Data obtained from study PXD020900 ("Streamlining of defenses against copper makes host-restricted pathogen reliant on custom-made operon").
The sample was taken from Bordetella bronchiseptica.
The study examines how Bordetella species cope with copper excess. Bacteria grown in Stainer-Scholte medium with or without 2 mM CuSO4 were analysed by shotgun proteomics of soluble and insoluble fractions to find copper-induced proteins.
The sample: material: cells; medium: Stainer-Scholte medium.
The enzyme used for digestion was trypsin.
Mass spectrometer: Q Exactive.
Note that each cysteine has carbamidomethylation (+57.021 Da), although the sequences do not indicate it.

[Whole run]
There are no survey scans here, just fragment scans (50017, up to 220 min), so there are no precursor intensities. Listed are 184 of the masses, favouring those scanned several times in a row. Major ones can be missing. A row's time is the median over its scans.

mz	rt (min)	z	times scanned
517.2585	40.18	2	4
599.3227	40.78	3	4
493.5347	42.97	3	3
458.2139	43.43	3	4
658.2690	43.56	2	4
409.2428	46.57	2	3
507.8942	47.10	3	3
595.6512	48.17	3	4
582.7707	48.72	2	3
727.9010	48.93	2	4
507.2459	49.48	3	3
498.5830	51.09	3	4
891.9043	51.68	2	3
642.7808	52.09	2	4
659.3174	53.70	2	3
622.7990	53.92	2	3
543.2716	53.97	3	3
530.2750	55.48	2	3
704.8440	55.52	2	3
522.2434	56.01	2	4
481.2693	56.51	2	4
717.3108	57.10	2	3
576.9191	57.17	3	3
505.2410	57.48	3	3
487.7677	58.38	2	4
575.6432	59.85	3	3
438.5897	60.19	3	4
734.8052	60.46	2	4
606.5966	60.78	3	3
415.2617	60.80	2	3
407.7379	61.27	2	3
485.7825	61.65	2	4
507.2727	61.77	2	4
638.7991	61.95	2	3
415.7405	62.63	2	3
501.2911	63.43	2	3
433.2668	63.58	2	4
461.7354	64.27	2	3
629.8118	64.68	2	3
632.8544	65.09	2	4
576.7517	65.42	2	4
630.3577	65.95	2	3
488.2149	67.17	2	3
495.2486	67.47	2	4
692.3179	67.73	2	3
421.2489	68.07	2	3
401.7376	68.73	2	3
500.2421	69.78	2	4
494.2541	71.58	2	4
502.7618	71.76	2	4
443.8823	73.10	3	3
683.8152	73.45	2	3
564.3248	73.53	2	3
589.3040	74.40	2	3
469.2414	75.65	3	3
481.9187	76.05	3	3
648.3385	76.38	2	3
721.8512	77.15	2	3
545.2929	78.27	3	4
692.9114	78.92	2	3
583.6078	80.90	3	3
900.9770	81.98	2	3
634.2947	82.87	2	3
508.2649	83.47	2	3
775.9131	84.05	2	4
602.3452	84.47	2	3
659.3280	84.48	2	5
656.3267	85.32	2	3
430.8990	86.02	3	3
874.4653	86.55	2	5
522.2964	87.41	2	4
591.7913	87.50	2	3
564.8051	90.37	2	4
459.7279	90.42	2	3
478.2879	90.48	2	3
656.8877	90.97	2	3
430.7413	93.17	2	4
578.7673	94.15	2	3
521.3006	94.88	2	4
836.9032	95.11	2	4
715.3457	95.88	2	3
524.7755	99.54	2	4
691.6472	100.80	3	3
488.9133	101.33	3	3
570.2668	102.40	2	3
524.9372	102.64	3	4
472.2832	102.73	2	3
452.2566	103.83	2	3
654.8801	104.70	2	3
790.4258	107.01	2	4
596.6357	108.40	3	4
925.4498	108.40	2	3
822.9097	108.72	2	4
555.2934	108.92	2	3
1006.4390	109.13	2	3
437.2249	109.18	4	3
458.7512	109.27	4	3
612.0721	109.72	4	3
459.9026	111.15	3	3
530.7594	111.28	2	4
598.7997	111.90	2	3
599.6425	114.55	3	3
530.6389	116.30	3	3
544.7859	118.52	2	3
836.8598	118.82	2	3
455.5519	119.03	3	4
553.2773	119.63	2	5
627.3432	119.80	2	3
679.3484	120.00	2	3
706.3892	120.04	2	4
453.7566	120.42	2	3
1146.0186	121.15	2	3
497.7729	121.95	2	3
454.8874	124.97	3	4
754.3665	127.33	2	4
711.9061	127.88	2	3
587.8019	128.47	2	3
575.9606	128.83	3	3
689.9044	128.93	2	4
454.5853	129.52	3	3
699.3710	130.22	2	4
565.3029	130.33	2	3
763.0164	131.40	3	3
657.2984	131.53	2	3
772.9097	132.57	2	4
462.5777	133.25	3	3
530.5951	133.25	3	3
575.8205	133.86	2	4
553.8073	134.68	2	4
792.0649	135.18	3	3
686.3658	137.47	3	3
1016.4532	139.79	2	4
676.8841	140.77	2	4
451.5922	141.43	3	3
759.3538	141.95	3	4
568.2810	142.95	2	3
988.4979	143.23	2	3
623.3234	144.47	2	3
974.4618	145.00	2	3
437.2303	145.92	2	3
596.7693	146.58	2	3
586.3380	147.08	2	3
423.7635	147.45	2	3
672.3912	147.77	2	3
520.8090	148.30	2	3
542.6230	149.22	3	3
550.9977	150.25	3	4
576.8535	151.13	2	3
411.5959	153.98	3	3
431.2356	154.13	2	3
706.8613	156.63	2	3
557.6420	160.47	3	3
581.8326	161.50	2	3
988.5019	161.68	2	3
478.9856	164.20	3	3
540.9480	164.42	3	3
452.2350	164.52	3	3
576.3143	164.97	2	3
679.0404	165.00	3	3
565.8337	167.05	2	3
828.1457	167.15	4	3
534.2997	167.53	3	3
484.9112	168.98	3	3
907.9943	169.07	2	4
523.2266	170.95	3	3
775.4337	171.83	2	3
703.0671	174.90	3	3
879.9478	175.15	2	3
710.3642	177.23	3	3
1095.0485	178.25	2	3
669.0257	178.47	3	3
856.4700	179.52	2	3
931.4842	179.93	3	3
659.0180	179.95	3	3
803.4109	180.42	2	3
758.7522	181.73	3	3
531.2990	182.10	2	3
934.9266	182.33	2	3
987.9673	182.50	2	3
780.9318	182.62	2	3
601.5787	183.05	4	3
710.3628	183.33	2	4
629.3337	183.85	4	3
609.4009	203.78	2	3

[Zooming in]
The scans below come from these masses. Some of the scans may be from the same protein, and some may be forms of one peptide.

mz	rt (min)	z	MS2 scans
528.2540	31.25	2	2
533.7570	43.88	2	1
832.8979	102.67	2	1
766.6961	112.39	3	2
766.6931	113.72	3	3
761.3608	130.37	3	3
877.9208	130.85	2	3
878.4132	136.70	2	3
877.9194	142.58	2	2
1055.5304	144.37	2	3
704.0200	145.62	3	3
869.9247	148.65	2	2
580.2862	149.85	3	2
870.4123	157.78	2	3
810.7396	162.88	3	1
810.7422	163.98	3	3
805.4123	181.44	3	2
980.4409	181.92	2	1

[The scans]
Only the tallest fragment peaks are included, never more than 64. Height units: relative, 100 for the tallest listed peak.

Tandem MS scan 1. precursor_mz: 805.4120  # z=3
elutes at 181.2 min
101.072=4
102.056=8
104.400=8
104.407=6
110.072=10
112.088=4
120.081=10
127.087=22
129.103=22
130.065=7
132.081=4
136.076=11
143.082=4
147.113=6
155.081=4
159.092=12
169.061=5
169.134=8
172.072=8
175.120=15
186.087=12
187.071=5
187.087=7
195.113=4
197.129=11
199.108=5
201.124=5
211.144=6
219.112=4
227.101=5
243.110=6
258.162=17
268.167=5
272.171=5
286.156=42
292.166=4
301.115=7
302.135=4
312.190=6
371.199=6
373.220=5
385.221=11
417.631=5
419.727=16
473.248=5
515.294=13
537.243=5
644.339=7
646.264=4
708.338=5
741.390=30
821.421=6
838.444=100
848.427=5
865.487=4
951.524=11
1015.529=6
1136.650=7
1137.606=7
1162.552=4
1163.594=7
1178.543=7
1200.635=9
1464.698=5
Assigned peaks: y(8) = 838.444; b(2) = 286.156; y(7) = 741.390; a(2) = 258.162; y(8)++ = 419.727; y(1) = 175.120; y(5) = 515.294; Imm-W = 159.092; internal AN = 186.087; Imm-Y = 136.076; b(3) = 385.221; y(9) = 951.524; Imm-E = 102.056; internal NG = 172.072; y(6) = 644.339; b(10) = 1163.594; y(11) = 1137.606; internal NGE = 301.115; internal LP = 211.144; y(7)++ = 371.199; internal ANG = 243.110; y(8)-NH3 = 821.421; internal GE = 187.071; internal PE = 227.101; b(7) = 848.427; internal GE-H2O = 169.061; internal TP = 199.108; y(2) = 272.171; y(3) = 373.220; internal AA = 143.082; internal YK = 292.166; Imm-R-NH3 = 112.088; internal PP = 195.113
First choice: VWVYKGDMLANGELPPEAATPR
Chance of being right: 99%

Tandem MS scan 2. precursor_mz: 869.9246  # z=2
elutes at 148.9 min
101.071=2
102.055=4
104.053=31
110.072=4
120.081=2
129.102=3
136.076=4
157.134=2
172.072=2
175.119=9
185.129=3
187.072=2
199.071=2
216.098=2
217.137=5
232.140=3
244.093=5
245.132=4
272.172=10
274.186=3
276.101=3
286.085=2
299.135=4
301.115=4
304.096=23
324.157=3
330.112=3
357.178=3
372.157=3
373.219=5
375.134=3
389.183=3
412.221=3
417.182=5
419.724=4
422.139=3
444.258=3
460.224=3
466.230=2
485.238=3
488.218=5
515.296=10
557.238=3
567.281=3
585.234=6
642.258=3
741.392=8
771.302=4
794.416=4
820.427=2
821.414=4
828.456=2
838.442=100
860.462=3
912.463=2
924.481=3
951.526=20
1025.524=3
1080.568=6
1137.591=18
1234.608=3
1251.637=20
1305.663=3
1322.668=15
Against scan 1, this peptide measures about 675.38 Da lighter. Recurring here: that scan's y(2), y(3), y(5), y(7), y(8), y(8)++, y(9) and y(11). Moved by the same mass: that scan's b(10) to 488.218 (b(5) here).
Assigned peaks: y(8) = 838.442; Imm-M = 104.053; b(3) = 304.096; y(9) = 951.526; y(12) = 1251.637; y(11) = 1137.591; y(13) = 1322.668; y(5) = 515.296; y(2) = 272.172; y(1) = 175.119; y(7) = 741.392; y(10) = 1080.568; b(6)-NH3 = 585.234; b(4) = 417.182; internal ML-CO = 217.137; y(3) = 373.219; b(5) = 488.218; internal ML = 245.132; y(8)-NH3 = 821.414; Imm-E = 102.055; b(8)-NH3 = 771.302; y(8)++ = 419.724; internal NGE = 301.115; internal PPEAAT = 567.281; y(12)-NH3 = 1234.608; a(4) = 389.183; internal LA = 185.129; a(3) = 276.101; b(7)-NH3 = 642.258; a(5) = 460.224; y(4) = 444.258; internal PPE = 324.157; internal LA-CO = 157.134; b(3)-H2O = 286.085; internal NG = 172.072; internal GE = 187.072; y(8)-H2O = 820.427; internal PPEAA = 466.230
First choice: GDMLANGELPPEAATPR
Chance of being right: 99%

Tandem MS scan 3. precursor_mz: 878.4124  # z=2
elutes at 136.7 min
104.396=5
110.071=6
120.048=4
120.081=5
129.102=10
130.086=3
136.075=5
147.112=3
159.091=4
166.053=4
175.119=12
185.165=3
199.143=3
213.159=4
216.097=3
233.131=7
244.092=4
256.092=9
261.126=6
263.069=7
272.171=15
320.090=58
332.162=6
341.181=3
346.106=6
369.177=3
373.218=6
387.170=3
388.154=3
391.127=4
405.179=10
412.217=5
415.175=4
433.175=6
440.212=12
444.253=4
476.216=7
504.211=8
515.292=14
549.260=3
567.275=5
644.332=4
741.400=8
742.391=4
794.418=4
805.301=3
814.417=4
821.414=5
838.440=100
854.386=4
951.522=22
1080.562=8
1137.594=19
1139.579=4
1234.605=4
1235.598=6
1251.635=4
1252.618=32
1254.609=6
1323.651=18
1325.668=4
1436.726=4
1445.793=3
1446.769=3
Relative to scan 2, this peptide measures about 16.98 Da heavier. Recurring here: scan 2's y(2), y(3), y(4), y(5), y(8), y(9), y(10) and y(11).
Assigned peaks: y(8) = 838.440; b(3) = 320.090; y(12) = 1252.618; y(9) = 951.522; y(11) = 1137.594; y(13) = 1323.651; y(2) = 272.171; y(5) = 515.292; b(5)-CH4SO = 440.212; y(1) = 175.119; a(4) = 405.179; b(3)-CH4SO = 256.092; b(5) = 504.211; y(10) = 1080.562; internal M(ox)L-CO = 233.131; a(5) = 476.216; internal DM(ox) = 263.069; b(4) = 433.175; y(3) = 373.218; internal M(ox)LA = 332.162; y(12)-NH3 = 1235.598; internal M(ox)L = 261.126; internal PPEAAT = 567.275; y(8)-NH3 = 821.414; y(14) = 1436.726; b(9)-CH4SO = 854.386; y(4) = 444.253; y(12)-H2O = 1234.605; y(6) = 644.332; internal AN(deam)G = 244.092; b(8) = 805.301; b(4)-CH4SO = 369.177; internal AATP = 341.181
First choice: GDM(ox)LAN(deam)GELPPEAATPR
Chance of being right: 99%

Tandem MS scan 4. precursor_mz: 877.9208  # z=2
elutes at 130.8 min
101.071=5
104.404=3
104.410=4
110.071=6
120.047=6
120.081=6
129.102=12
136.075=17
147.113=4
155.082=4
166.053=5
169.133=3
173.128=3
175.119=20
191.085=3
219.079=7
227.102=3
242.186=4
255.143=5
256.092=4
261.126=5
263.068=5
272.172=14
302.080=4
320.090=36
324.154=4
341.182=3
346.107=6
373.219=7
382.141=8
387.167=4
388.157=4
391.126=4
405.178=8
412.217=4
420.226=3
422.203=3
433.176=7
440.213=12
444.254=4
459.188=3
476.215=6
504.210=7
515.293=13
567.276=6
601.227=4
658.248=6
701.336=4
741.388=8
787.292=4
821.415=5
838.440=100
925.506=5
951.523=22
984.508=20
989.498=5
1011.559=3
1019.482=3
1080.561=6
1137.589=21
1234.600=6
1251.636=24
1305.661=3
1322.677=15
Compared with scan 3, the neutral mass is about 0.98 Da lighter. Recurring here: scan 3's y(2), y(3), y(4), y(5), y(8), y(9), y(10) and y(11). Moved by the same mass: that scan's y(12) to 1251.636, y(13) to 1322.677.
Assigned peaks: y(8) = 838.440; b(3) = 320.090; y(12) = 1251.636; y(9) = 951.523; y(11) = 1137.589; y(1) = 175.119; y(13) = 1322.677; y(2) = 272.172; y(5) = 515.293; b(5)-CH4SO = 440.213; y(7) = 741.388; a(4) = 405.178; y(3) = 373.219; b(5) = 504.210; b(4) = 433.176; y(10) = 1080.561; b(7)-NH3 = 658.248; y(12)-NH3 = 1234.600; internal PPEAAT = 567.276; a(5) = 476.215; y(8)-NH3 = 821.415; y(2)-NH3 = 255.143; internal M(ox)L = 261.126; internal DM(ox) = 263.068; b(6)-NH3 = 601.227; b(3)-H2O = 302.080; b(8)-NH3 = 787.292; y(4) = 444.254; internal PPE = 324.154; b(3)-CH4SO = 256.092; internal PE = 227.102; internal AATP = 341.182
First choice: GDM(ox)LANGELPPEAATPR
Chance of being right: 99%

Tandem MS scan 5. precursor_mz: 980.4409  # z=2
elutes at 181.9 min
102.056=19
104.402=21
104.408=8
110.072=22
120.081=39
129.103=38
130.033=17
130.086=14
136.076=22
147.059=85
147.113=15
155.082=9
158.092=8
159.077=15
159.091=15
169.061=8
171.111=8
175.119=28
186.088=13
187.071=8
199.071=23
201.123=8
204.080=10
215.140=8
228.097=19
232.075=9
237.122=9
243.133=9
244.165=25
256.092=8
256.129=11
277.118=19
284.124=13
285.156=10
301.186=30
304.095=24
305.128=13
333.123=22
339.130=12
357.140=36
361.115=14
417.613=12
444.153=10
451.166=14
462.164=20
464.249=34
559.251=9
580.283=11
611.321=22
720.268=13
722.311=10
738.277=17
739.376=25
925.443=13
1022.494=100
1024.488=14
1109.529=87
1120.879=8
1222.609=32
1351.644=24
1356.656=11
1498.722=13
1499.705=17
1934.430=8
Assigned peaks: none made
First choice: unassigned

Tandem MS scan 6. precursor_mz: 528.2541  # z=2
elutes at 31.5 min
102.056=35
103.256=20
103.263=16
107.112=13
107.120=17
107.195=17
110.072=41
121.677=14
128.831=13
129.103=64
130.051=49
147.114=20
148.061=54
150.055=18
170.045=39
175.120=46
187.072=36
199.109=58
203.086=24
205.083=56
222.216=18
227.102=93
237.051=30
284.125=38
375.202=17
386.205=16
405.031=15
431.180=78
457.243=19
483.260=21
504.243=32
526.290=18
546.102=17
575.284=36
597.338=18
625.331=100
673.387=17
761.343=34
Assigned peaks: b(7) = 625.331; y(4) = 431.180; y(2) = 205.083; y(1) = 148.061; y(1)-H2O = 130.051; internal PEG = 284.125; y(2)-H2O = 187.072; Imm-E = 102.056; b(5) = 457.243; a(7) = 597.338; b(4) = 386.205
First choice: KADAAPAPEGE
Chance of being right: 99%

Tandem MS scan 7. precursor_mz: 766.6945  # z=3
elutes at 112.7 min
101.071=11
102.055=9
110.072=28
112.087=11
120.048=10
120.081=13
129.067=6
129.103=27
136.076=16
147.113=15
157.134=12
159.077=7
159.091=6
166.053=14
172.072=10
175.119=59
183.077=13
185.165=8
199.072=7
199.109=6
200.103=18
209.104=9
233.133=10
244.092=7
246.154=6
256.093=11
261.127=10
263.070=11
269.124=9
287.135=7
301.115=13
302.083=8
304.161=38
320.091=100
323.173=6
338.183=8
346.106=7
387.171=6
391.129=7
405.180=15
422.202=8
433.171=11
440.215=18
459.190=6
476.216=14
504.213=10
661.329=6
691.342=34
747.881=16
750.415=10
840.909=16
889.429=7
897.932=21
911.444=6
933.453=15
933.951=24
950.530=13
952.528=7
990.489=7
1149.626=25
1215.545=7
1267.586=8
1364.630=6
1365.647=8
Against scan 4, the neutral mass is about 543.23 Da heavier. The peaks in common include that scan's b(3), b(4), b(5) and y(1).
Assigned peaks: b(3) = 320.091; y(1) = 175.119; y(2) = 304.161; y(12)++ = 691.342; y(16)++ = 897.932; b(5)-CH4SO = 440.215; y(13)++ = 747.881; y(15)++ = 840.909; a(4) = 405.180; a(5) = 476.216; internal NGE = 301.115; Imm-R-NH3 = 112.087; b(3)-CH4SO = 256.093; b(4) = 433.171; b(5) = 504.213; Imm-E = 102.055; b(3)-H2O = 302.083; y(11)-NH3 = 1267.586; y(16)-NH3++ = 889.429; y(2)-NH3 = 287.135; b(14)-H2O = 1364.630
First choice: GDM(ox)LANGELPPEAATPREEER
Chance of being right: 90%

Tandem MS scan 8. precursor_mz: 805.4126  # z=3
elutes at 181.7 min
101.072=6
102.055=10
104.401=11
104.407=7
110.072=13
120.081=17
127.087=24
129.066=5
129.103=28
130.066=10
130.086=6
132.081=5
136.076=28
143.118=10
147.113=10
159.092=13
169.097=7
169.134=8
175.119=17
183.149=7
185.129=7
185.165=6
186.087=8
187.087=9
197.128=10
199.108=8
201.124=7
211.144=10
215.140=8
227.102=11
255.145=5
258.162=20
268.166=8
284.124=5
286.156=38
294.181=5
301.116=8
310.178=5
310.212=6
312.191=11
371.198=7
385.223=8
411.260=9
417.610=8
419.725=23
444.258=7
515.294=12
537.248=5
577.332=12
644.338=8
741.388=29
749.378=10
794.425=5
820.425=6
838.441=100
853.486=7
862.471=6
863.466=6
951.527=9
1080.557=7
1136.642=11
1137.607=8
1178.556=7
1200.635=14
Same precursor as scan 1. The peaks in common include scan 1's y(1), y(5), y(6), y(7), y(7)++, y(8), y(8)++ and y(9).
Assigned peaks: y(8) = 838.441; b(2) = 286.156; y(7) = 741.388; Imm-Y = 136.076; y(8)++ = 419.725; a(2) = 258.162; y(1) = 175.119; Imm-W = 159.092; y(5) = 515.294; internal PE = 227.102; internal LP = 211.144; Imm-E = 102.055; y(9) = 951.527; b(3) = 385.223; internal TP = 199.108; internal AN = 186.087; y(6) = 644.338; internal NGE = 301.116; internal LA = 185.129; y(7)++ = 371.198; internal LP-CO = 183.149; y(4) = 444.258; y(8)-H2O = 820.425; y(2)-NH3 = 255.145
First choice: VWVYKGDMLANGELPPEAATPR
Chance of being right: 99%

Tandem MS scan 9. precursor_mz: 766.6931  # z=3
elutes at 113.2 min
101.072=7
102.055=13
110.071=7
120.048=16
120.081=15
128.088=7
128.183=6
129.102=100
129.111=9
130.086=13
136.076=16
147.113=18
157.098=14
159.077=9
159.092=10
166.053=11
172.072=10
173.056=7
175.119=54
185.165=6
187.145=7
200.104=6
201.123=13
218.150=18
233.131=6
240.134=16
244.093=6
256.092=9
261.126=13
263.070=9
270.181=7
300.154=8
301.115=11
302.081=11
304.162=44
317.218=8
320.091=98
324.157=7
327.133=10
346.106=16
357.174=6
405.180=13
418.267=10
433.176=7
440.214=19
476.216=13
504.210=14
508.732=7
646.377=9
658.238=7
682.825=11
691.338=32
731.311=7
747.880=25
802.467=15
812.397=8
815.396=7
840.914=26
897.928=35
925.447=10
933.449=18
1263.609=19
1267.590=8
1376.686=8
Same precursor as scan 7. Recurring here: that scan's b(4), b(5), y(1), y(2), y(12)++, y(13)++, y(15)++ and y(16)++.
Assigned peaks: b(3) = 320.091; y(1) = 175.119; y(2) = 304.162; y(16)++ = 897.928; y(12)++ = 691.338; y(15)++ = 840.914; y(13)++ = 747.880; b(5)-CH4SO = 440.214; b(18)++ = 933.449; b(5) = 504.210; internal M(ox)L = 261.126; Imm-E = 102.055; a(4) = 405.180; a(5) = 476.216; y(12)-NH3++ = 682.825; internal NGE = 301.115; b(3)-H2O = 302.081; internal NG = 172.072; internal DM(ox) = 263.070; b(3)-CH4SO = 256.092; y(14)++ = 812.397; y(11)-NH3 = 1267.590; internal GEL = 300.154; b(2) = 173.056; y(6) = 815.396; b(4) = 433.176; internal PPE = 324.157; internal M(ox)L-CO = 233.131
First choice: GDM(ox)LANGELPPEAATPREEER
Chance of being right: 99%

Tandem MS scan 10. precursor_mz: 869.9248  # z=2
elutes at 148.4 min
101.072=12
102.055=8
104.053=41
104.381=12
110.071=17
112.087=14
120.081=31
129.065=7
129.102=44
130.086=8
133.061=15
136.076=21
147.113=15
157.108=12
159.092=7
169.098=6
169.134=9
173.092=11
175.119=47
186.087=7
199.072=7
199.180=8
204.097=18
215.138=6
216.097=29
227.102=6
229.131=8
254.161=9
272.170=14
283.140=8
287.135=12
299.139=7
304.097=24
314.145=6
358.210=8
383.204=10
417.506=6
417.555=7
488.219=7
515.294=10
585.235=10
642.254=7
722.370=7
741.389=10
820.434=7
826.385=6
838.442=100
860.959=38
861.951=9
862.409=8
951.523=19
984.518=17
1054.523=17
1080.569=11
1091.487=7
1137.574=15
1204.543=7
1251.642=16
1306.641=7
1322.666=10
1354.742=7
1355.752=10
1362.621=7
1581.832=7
Same precursor as scan 2. Recurring here: scan 2's y(5), y(7), y(8), y(9), y(10), y(11), y(12) and y(13).
Assigned peaks: y(8) = 838.442; y(1) = 175.119; Imm-M = 104.053; b(3) = 304.097; y(9) = 951.523; y(12) = 1251.642; y(11) = 1137.574; y(2) = 272.170; Imm-R-NH3 = 112.087; y(1)-H2O = 157.108; y(10) = 1080.569; y(13) = 1322.666; y(7) = 741.389; y(5) = 515.294; b(6)-NH3 = 585.235; y(2)-H2O = 254.161; Imm-E = 102.055; b(5) = 488.219; b(7)-NH3 = 642.254; y(8)-H2O = 820.434
First choice: GDMLANGELPPEAATPR
Chance of being right: 99%

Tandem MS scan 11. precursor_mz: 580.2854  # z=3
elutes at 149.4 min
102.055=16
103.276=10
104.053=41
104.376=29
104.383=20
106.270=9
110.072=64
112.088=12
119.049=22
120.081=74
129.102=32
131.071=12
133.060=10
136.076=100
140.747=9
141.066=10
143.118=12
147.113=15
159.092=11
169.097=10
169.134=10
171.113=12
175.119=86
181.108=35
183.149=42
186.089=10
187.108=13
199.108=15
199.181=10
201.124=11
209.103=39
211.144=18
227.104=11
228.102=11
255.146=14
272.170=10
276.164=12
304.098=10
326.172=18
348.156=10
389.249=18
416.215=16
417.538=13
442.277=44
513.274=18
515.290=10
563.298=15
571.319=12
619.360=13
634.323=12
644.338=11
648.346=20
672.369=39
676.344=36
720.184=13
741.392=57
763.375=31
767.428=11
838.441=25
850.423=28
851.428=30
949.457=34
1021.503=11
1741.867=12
Same neutral mass as scan 2, at another charge. Shared peaks include that scan's b(3), y(1), y(2), y(5), y(7) and y(8).
Assigned peaks: y(1) = 175.119; y(7) = 741.392; Imm-M = 104.053; y(8) = 838.441; Imm-E = 102.055; y(2)-NH3 = 255.146; Imm-R-NH3 = 112.088; y(6) = 644.338; y(5) = 515.290; b(3) = 304.098; y(2) = 272.170
First choice: GDMLANGELPPEAATPR
Chance of being right: 90%

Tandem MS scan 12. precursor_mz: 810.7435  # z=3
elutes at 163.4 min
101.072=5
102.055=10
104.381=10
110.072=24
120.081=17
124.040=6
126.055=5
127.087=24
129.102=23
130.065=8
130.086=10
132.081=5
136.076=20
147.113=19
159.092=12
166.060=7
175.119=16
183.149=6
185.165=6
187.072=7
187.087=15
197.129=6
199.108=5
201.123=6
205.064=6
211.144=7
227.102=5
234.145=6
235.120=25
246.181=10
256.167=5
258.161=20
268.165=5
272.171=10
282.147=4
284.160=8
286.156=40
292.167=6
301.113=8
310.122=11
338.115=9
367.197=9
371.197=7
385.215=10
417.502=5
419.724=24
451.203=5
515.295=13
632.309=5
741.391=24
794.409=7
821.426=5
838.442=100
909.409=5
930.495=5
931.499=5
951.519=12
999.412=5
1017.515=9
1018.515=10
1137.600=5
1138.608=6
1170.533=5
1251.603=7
Against scan 8, this peptide measures about 15.99 Da heavier. The peaks in common include that scan's b(2), y(1), y(5), y(7), y(7)++, y(8), y(8)++ and y(9).
Assigned peaks: y(8) = 838.442; b(2) = 286.156; y(7) = 741.391; y(8)++ = 419.724; a(2) = 258.161; Imm-Y = 136.076; y(1) = 175.119; y(5) = 515.295; Imm-W = 159.092; y(9) = 951.519; y(2) = 272.171; Imm-E = 102.055; internal NGE = 301.113; internal GE = 187.072; y(7)++ = 371.197; internal LP = 211.144; internal YK = 292.167; internal LP-CO = 183.149; y(11) isotope = 1138.608; y(11) = 1137.600; internal TP = 199.108; y(8)-NH3 = 821.426; internal PE = 227.102
First choice: VWVYKGDM(ox)LANGELPPEAATPR
Chance of being right: 90%

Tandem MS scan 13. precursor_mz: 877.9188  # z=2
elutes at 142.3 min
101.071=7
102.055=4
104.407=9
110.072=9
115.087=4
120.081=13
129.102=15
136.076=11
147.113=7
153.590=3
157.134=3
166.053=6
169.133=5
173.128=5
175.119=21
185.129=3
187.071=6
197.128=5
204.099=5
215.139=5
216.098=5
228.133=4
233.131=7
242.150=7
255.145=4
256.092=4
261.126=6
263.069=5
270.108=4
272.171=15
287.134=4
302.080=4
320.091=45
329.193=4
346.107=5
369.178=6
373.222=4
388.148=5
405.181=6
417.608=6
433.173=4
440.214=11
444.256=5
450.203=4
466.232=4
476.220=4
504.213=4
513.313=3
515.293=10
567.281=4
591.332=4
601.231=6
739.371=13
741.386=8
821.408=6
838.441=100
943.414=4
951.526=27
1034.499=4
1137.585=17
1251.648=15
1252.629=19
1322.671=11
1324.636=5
Same precursor as scan 4, but 11 min later. The peaks in common include that scan's y(3), y(4), y(5), y(7), y(8), y(9), y(11) and y(13).
Assigned peaks: y(8) = 838.441; b(3) = 320.091; y(9) = 951.526; y(1) = 175.119; y(11) = 1137.585; y(2) = 272.171; b(5)-CH4SO = 440.214; y(13) = 1322.671; y(5) = 515.293; y(7) = 741.386; internal M(ox)L-CO = 233.131; internal M(ox)L = 261.126; y(8)-NH3 = 821.408; a(4) = 405.181; b(4)-CH4SO = 369.178; internal GE = 187.071; b(6)-NH3 = 601.231; internal DM(ox) = 263.069; y(4) = 444.256; b(3)-H2O = 302.080; a(5) = 476.220; y(2)-NH3 = 255.145; Imm-E = 102.055; internal PPEAA = 466.232; b(4) = 433.173; b(5) = 504.213; y(3) = 373.222; b(3)-CH4SO = 256.092; internal LA-CO = 157.134; internal LA = 185.129
First choice: GDM(ox)LANGELPPEAATPR
Chance of being right: 99%

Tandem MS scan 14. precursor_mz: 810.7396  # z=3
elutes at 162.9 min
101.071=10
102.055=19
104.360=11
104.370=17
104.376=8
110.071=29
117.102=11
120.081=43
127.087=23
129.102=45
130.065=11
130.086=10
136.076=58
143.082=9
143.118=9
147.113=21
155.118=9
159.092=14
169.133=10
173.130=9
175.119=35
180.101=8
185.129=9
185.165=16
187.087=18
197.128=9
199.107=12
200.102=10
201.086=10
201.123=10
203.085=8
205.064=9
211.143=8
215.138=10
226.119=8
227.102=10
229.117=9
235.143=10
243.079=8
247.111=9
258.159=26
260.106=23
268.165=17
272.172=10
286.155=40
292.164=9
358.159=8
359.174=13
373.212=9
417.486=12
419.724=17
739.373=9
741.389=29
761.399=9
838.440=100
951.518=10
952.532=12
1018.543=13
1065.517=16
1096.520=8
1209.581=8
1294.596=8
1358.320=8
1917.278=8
The same precursor as scan 12. Shared peaks include scan 12's b(2), y(1), y(2), y(7), y(8), y(8)++ and y(9).
Assigned peaks: y(8) = 838.440; Imm-Y = 136.076; b(2) = 286.155; y(1) = 175.119; y(7) = 741.389; a(2) = 258.159; Imm-E = 102.055; y(8)++ = 419.724; Imm-W = 159.092; y(9) = 951.518; y(2) = 272.172
First choice: VWVYKGDM(ox)LANGELPPEAATPR
Chance of being right: 90%

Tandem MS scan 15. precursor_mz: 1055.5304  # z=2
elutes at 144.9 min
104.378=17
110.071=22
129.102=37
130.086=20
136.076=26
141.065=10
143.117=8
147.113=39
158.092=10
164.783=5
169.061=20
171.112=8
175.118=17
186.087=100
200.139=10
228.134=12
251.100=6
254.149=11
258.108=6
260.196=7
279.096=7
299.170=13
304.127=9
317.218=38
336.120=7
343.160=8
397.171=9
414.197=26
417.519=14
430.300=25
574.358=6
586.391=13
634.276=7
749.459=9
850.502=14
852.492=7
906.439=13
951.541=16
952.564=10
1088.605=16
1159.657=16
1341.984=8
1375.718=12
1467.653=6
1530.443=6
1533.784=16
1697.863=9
Assigned peaks: b(2) = 186.087; y(1) = 147.113; y(3) = 317.218; y(1)-H2O = 129.102; b(4) = 414.197; Imm-Y = 136.076; y(4) = 430.300; Imm-H = 110.071; y(1)-NH3 = 130.086; b(2)-NH3 = 169.061; y(9) = 951.541; y(15) = 1533.784; y(11) = 1159.657; y(10) = 1088.605; y(8) = 850.502; b(3) = 299.170; y(6) = 586.391; y(17)++ = 906.439; y(13) = 1375.718; internal NI = 228.134; a(2) = 158.092; internal NI-CO = 200.139; y(7) = 749.459; b(4)-NH3 = 397.171; internal IG-CO = 143.117; internal IG = 171.112; internal NID = 343.160; b(6) = 634.276; internal DY = 279.096; internal DYG = 336.120; y(2) = 260.196; internal DY-CO = 251.100
First choice: ANIDYGTSEAHTTYGVIGIK
Chance of being right: 99%

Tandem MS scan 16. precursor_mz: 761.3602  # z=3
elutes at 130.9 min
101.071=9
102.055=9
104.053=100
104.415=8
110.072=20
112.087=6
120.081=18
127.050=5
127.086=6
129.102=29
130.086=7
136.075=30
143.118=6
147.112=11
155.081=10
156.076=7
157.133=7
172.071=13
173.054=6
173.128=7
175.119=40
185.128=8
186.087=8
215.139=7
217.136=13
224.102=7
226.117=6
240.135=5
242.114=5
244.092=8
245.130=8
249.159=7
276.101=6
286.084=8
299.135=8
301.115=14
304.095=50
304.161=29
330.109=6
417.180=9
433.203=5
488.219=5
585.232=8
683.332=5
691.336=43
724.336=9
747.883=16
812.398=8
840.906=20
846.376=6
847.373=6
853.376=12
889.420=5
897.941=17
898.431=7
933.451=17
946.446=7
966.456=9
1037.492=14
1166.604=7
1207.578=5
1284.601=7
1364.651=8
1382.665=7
Compared with scan 9, this peptide measures about 16.00 Da lighter. Recurring here: scan 9's b(2), y(1), y(2), y(12)++, y(13)++, y(14)++, y(15)++ and y(16)++. Shifted by that mass: scan 9's b(3) to 304.095, b(4) to 417.180, b(5) to 488.219.
Assigned peaks: Imm-M = 104.053; b(3) = 304.095; y(12)++ = 691.336; y(1) = 175.119; y(2) = 304.161; y(15)++ = 840.906; y(16)++ = 897.941; y(17)++ = 933.451; y(13)++ = 747.883; internal NGE = 301.115; internal ML-CO = 217.136; internal NG = 172.071; b(4) = 417.180; Imm-E = 102.055; internal AN = 186.087; internal ML = 245.130; internal LA = 185.128; b(3)-H2O = 286.084; y(14)++ = 812.398; y(12)-NH3 = 1364.651; b(6)-NH3 = 585.232; y(7)-H2O = 898.431; internal LA-CO = 157.133; y(11) = 1284.601; b(2) = 173.054; a(3) = 276.101; Imm-R-NH3 = 112.087; b(5) = 488.219; y(16)-NH3++ = 889.420; y(3) = 433.203
First choice: GDMLANGELPPEAATPREEER
Chance of being right: 99%

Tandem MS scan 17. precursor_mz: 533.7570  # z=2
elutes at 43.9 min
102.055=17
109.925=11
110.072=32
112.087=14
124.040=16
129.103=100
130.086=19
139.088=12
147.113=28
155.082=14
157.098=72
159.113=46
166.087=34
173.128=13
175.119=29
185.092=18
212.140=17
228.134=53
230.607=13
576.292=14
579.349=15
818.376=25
Assigned peaks: none made
First choice: no peptide assigned

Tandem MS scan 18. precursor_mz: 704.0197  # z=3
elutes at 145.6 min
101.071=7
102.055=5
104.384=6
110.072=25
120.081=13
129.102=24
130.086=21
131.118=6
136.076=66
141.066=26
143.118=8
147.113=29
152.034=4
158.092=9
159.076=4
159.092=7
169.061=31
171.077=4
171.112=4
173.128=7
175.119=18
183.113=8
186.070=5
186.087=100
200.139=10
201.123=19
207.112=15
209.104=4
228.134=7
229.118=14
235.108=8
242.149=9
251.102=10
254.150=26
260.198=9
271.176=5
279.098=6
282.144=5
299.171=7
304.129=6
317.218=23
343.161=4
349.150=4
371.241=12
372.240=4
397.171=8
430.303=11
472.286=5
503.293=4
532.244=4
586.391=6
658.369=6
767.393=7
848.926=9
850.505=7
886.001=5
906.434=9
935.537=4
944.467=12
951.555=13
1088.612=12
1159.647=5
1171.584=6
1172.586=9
Same neutral mass as scan 15, in a different charge state. The peaks in common include scan 15's y(3), y(4), y(6), y(8), y(9), y(10), y(11) and y(17)++.
Assigned peaks: b(2) = 186.087; Imm-Y = 136.076; b(2)-NH3 = 169.061; y(1) = 147.113; internal GT-H2O = 141.066; Imm-H = 110.072; y(1)-H2O = 129.102; y(3) = 317.218; y(1)-NH3 = 130.086; internal ID-CO = 201.123; internal ID = 229.118; y(9) = 951.555; y(10) = 1088.612; y(4) = 430.303; internal DY-CO = 251.102; internal NI-CO = 200.139; y(2) = 260.198; y(16)++ = 848.926; y(17)++ = 906.434; a(2) = 158.092; b(4)-NH3 = 397.171; internal IG-CO = 143.118; internal NI = 228.134; b(3) = 299.171; y(15)++ = 767.393; y(8) = 850.505; y(6) = 586.391; internal DY = 279.098; b(3)-NH3 = 282.144; Imm-E = 102.055; y(11) = 1159.647; a(3) = 271.176; internal GT = 159.076; internal AH = 209.104; internal IG = 171.112; internal NID = 343.161
First choice: ANIDYGTSEAHTTYGVIGIK
Chance of being right: 99%

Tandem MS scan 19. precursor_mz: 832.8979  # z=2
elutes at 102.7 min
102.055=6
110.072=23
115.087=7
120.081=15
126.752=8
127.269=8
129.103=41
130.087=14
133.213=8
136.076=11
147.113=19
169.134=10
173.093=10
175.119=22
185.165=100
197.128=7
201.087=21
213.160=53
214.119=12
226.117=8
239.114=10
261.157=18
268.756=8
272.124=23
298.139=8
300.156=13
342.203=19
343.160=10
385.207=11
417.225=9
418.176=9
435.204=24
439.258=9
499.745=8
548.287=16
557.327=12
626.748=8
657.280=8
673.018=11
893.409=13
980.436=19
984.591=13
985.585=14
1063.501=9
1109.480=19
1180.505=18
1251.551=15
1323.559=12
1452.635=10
Assigned peaks: none made
First choice: unidentified

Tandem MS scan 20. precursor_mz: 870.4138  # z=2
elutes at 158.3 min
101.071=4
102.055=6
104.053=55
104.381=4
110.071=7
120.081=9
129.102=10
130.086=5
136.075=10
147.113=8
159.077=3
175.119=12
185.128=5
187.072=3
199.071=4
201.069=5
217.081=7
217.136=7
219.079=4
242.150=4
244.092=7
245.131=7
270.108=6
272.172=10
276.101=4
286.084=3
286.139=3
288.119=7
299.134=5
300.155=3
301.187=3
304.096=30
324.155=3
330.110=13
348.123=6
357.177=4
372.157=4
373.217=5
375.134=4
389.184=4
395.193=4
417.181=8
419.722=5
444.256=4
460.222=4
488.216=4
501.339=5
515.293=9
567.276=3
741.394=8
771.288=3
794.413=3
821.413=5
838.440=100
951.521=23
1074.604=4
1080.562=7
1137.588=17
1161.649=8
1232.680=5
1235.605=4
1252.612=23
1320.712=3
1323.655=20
Against scan 10, the neutral mass is about 0.98 Da heavier. Shared peaks include that scan's y(1), y(2), y(5), y(7), y(8), y(9), y(10) and y(11). Moved by the same mass: scan 10's y(12) to 1252.612, y(13) to 1323.655.
Assigned peaks: y(8) = 838.440; Imm-M = 104.053; b(3) = 304.096; y(12) = 1252.612; y(9) = 951.521; y(13) = 1323.655; y(11) = 1137.588; y(1) = 175.119; y(2) = 272.172; y(5) = 515.293; y(7) = 741.394; b(4) = 417.181; internal AN(deam)G = 244.092; y(10) = 1080.562; internal ML = 245.131; internal ML-CO = 217.136; Imm-E = 102.055; y(8)++ = 419.722; y(8)-NH3 = 821.413; y(3) = 373.217; internal LA = 185.128; internal LAN(deam)G = 357.177; b(5) = 488.216; y(12)-NH3 = 1235.605; a(3) = 276.101; a(5) = 460.222; a(4) = 389.184; internal PPEA = 395.193; y(4) = 444.256; internal PPE = 324.155; internal PPEAAT = 567.276; internal AN(deam)-CO = 159.077; internal LAN(deam) = 300.155; b(3)-H2O = 286.084; internal AN(deam) = 187.072; b(8)-H2O = 771.288
First choice: GDMLAN(deam)GELPPEAATPR
Chance of being right: 99%

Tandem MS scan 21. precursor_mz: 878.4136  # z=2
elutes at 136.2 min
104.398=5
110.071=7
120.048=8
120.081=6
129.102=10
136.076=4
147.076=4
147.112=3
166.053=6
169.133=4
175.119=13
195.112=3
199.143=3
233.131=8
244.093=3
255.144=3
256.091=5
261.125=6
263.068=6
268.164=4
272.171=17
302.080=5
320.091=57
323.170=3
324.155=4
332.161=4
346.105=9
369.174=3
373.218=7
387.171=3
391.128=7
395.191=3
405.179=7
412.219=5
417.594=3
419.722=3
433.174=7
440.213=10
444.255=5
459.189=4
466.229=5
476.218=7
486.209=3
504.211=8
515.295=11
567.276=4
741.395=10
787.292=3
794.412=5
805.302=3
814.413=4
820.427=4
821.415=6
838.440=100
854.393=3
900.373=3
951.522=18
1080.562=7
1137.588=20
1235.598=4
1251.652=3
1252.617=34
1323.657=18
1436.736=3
Same precursor as scan 3. Shared peaks include that scan's y(5), y(8), y(9), y(10), y(11), y(12), y(13) and y(14).
Assigned peaks: y(8) = 838.440; b(3) = 320.091; y(12) = 1252.617; y(11) = 1137.588; y(9) = 951.522; y(13) = 1323.657; y(2) = 272.171; y(1) = 175.119; y(5) = 515.295; b(5)-CH4SO = 440.213; y(7) = 741.395; internal M(ox)L-CO = 233.131; b(5) = 504.211; b(4) = 433.174; a(4) = 405.179; a(5) = 476.218; y(10) = 1080.562; y(3) = 373.218; internal DM(ox) = 263.068; internal M(ox)L = 261.125; y(8)-NH3 = 821.415; y(4) = 444.255; b(3)-H2O = 302.080; b(3)-CH4SO = 256.091; internal PPEAA = 466.229; internal PPEAAT = 567.276; internal M(ox)LA = 332.161; y(12)-NH3 = 1235.598; internal PPE = 324.155; y(8)-H2O = 820.427; y(8)++ = 419.722; y(2)-NH3 = 255.144; b(8)-H2O = 787.292; internal AN(deam)G = 244.093; b(9)-CH4SO = 854.393; internal PP = 195.112; b(8) = 805.302; b(9)-H2O = 900.373; y(14) = 1436.736; b(4)-CH4SO = 369.174; internal PPEA = 395.191
First choice: GDM(ox)LAN(deam)GELPPEAATPR
Chance of being right: 99%

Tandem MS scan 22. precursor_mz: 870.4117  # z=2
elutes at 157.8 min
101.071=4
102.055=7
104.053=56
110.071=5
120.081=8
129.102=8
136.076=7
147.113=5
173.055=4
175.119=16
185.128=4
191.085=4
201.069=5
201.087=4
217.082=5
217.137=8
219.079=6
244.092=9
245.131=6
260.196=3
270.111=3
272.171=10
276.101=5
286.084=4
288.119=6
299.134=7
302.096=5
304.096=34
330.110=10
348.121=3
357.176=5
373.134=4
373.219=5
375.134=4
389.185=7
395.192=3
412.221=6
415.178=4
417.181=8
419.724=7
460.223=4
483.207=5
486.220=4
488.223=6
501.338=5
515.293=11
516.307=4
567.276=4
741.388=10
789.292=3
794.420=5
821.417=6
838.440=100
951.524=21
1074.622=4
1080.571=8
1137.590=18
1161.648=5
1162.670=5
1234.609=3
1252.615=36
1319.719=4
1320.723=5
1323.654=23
Same precursor as scan 20. Recurring here: scan 20's y(7), y(8), y(8)++, y(9), y(10), y(11), y(12) and y(13).
Assigned peaks: y(8) = 838.440; Imm-M = 104.053; y(12) = 1252.615; b(3) = 304.096; y(13) = 1323.654; y(9) = 951.524; y(11) = 1137.590; y(1) = 175.119; y(5) = 515.293; y(2) = 272.171; y(7) = 741.388; internal AN(deam)G = 244.092; y(10) = 1080.571; b(4) = 417.181; internal ML-CO = 217.137; y(8)++ = 419.724; a(4) = 389.185; Imm-E = 102.055; internal ML = 245.131; y(8)-NH3 = 821.417; internal N(deam)GE = 302.096; a(3) = 276.101; internal LAN(deam)G = 357.176; y(3) = 373.219; internal PPEAAT = 567.276; internal LA = 185.128; internal AN(deam)GE = 373.134; b(3)-H2O = 286.084; internal EA = 201.087; b(2) = 173.055; y(12)-H2O = 1234.609; internal PPEA = 395.192
First choice: GDMLAN(deam)GELPPEAATPR
Chance of being right: 99%

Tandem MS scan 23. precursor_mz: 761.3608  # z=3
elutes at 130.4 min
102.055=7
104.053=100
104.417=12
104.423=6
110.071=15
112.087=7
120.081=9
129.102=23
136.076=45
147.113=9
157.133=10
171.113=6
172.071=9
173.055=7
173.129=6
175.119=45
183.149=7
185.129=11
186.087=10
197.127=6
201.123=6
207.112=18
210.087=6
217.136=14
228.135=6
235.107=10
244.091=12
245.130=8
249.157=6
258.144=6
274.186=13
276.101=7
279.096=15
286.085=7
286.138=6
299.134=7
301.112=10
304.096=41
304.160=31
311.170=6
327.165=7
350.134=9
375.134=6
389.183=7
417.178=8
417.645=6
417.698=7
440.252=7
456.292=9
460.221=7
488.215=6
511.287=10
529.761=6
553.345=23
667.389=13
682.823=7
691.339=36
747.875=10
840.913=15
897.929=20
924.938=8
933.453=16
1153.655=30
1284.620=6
The same precursor as scan 16. Recurring here: that scan's y(1), y(2), y(11), y(12)++, y(13)++, y(15)++, y(16)++ and y(17)++.
Assigned peaks: Imm-M = 104.053; y(1) = 175.119; b(3) = 304.096; y(12)++ = 691.339; y(2) = 304.160; y(16)++ = 897.929; y(17)++ = 933.453; y(15)++ = 840.913; internal ML-CO = 217.136; internal LA = 185.129; internal NGE = 301.112; internal LA-CO = 157.133; internal AN = 186.087; y(13)++ = 747.875; internal NG = 172.071; b(4) = 417.178; y(17)-NH3++ = 924.938; internal ML = 245.130; Imm-E = 102.055; Imm-R-NH3 = 112.087; b(2) = 173.055; y(12)-NH3++ = 682.823; a(5) = 460.221; b(3)-H2O = 286.085; a(3) = 276.101; a(4) = 389.183; y(11) = 1284.620; y(9)++ = 529.761; b(5) = 488.215
First choice: GDMLANGELPPEAATPREEER
Chance of being right: 99%

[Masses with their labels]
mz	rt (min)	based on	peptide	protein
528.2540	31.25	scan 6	KADAAPAPEGE	rpsC
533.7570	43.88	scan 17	unassigned	-
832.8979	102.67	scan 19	unassigned	-
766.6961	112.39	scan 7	GDM(ox)LANGELPPEAATPREEER	rpsC
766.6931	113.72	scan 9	GDM(ox)LANGELPPEAATPREEER	rpsC
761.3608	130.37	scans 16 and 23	GDMLANGELPPEAATPREEER	rpsC
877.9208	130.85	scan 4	GDM(ox)LANGELPPEAATPR	rpsC
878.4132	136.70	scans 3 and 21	GDM(ox)LAN(deam)GELPPEAATPR	rpsC
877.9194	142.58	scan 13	GDM(ox)LANGELPPEAATPR	rpsC
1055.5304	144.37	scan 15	ANIDYGTSEAHTTYGVIGIK	rpsC
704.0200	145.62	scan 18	ANIDYGTSEAHTTYGVIGIK	rpsC
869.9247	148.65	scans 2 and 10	GDMLANGELPPEAATPR	rpsC
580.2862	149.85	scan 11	GDMLANGELPPEAATPR	rpsC
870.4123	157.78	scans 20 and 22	GDMLAN(deam)GELPPEAATPR	rpsC
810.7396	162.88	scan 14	VWVYKGDM(ox)LANGELPPEAATPR	rpsC
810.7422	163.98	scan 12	VWVYKGDM(ox)LANGELPPEAATPR	rpsC
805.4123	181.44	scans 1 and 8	VWVYKGDMLANGELPPEAATPR	rpsC
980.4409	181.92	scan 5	unassigned	-

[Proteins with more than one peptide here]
- Scans 1, 2, 3, 4, 6, 7, 8, 9, 10, 11, 12, 13, 14, 15, 16, 18, 20, 21, 22 and 23: 5 peptides of Small ribosomal subunit protein uS3 (rpsC, Q7WRB9). These scans cover residues 180-225 and 253-263 of its 263 residues.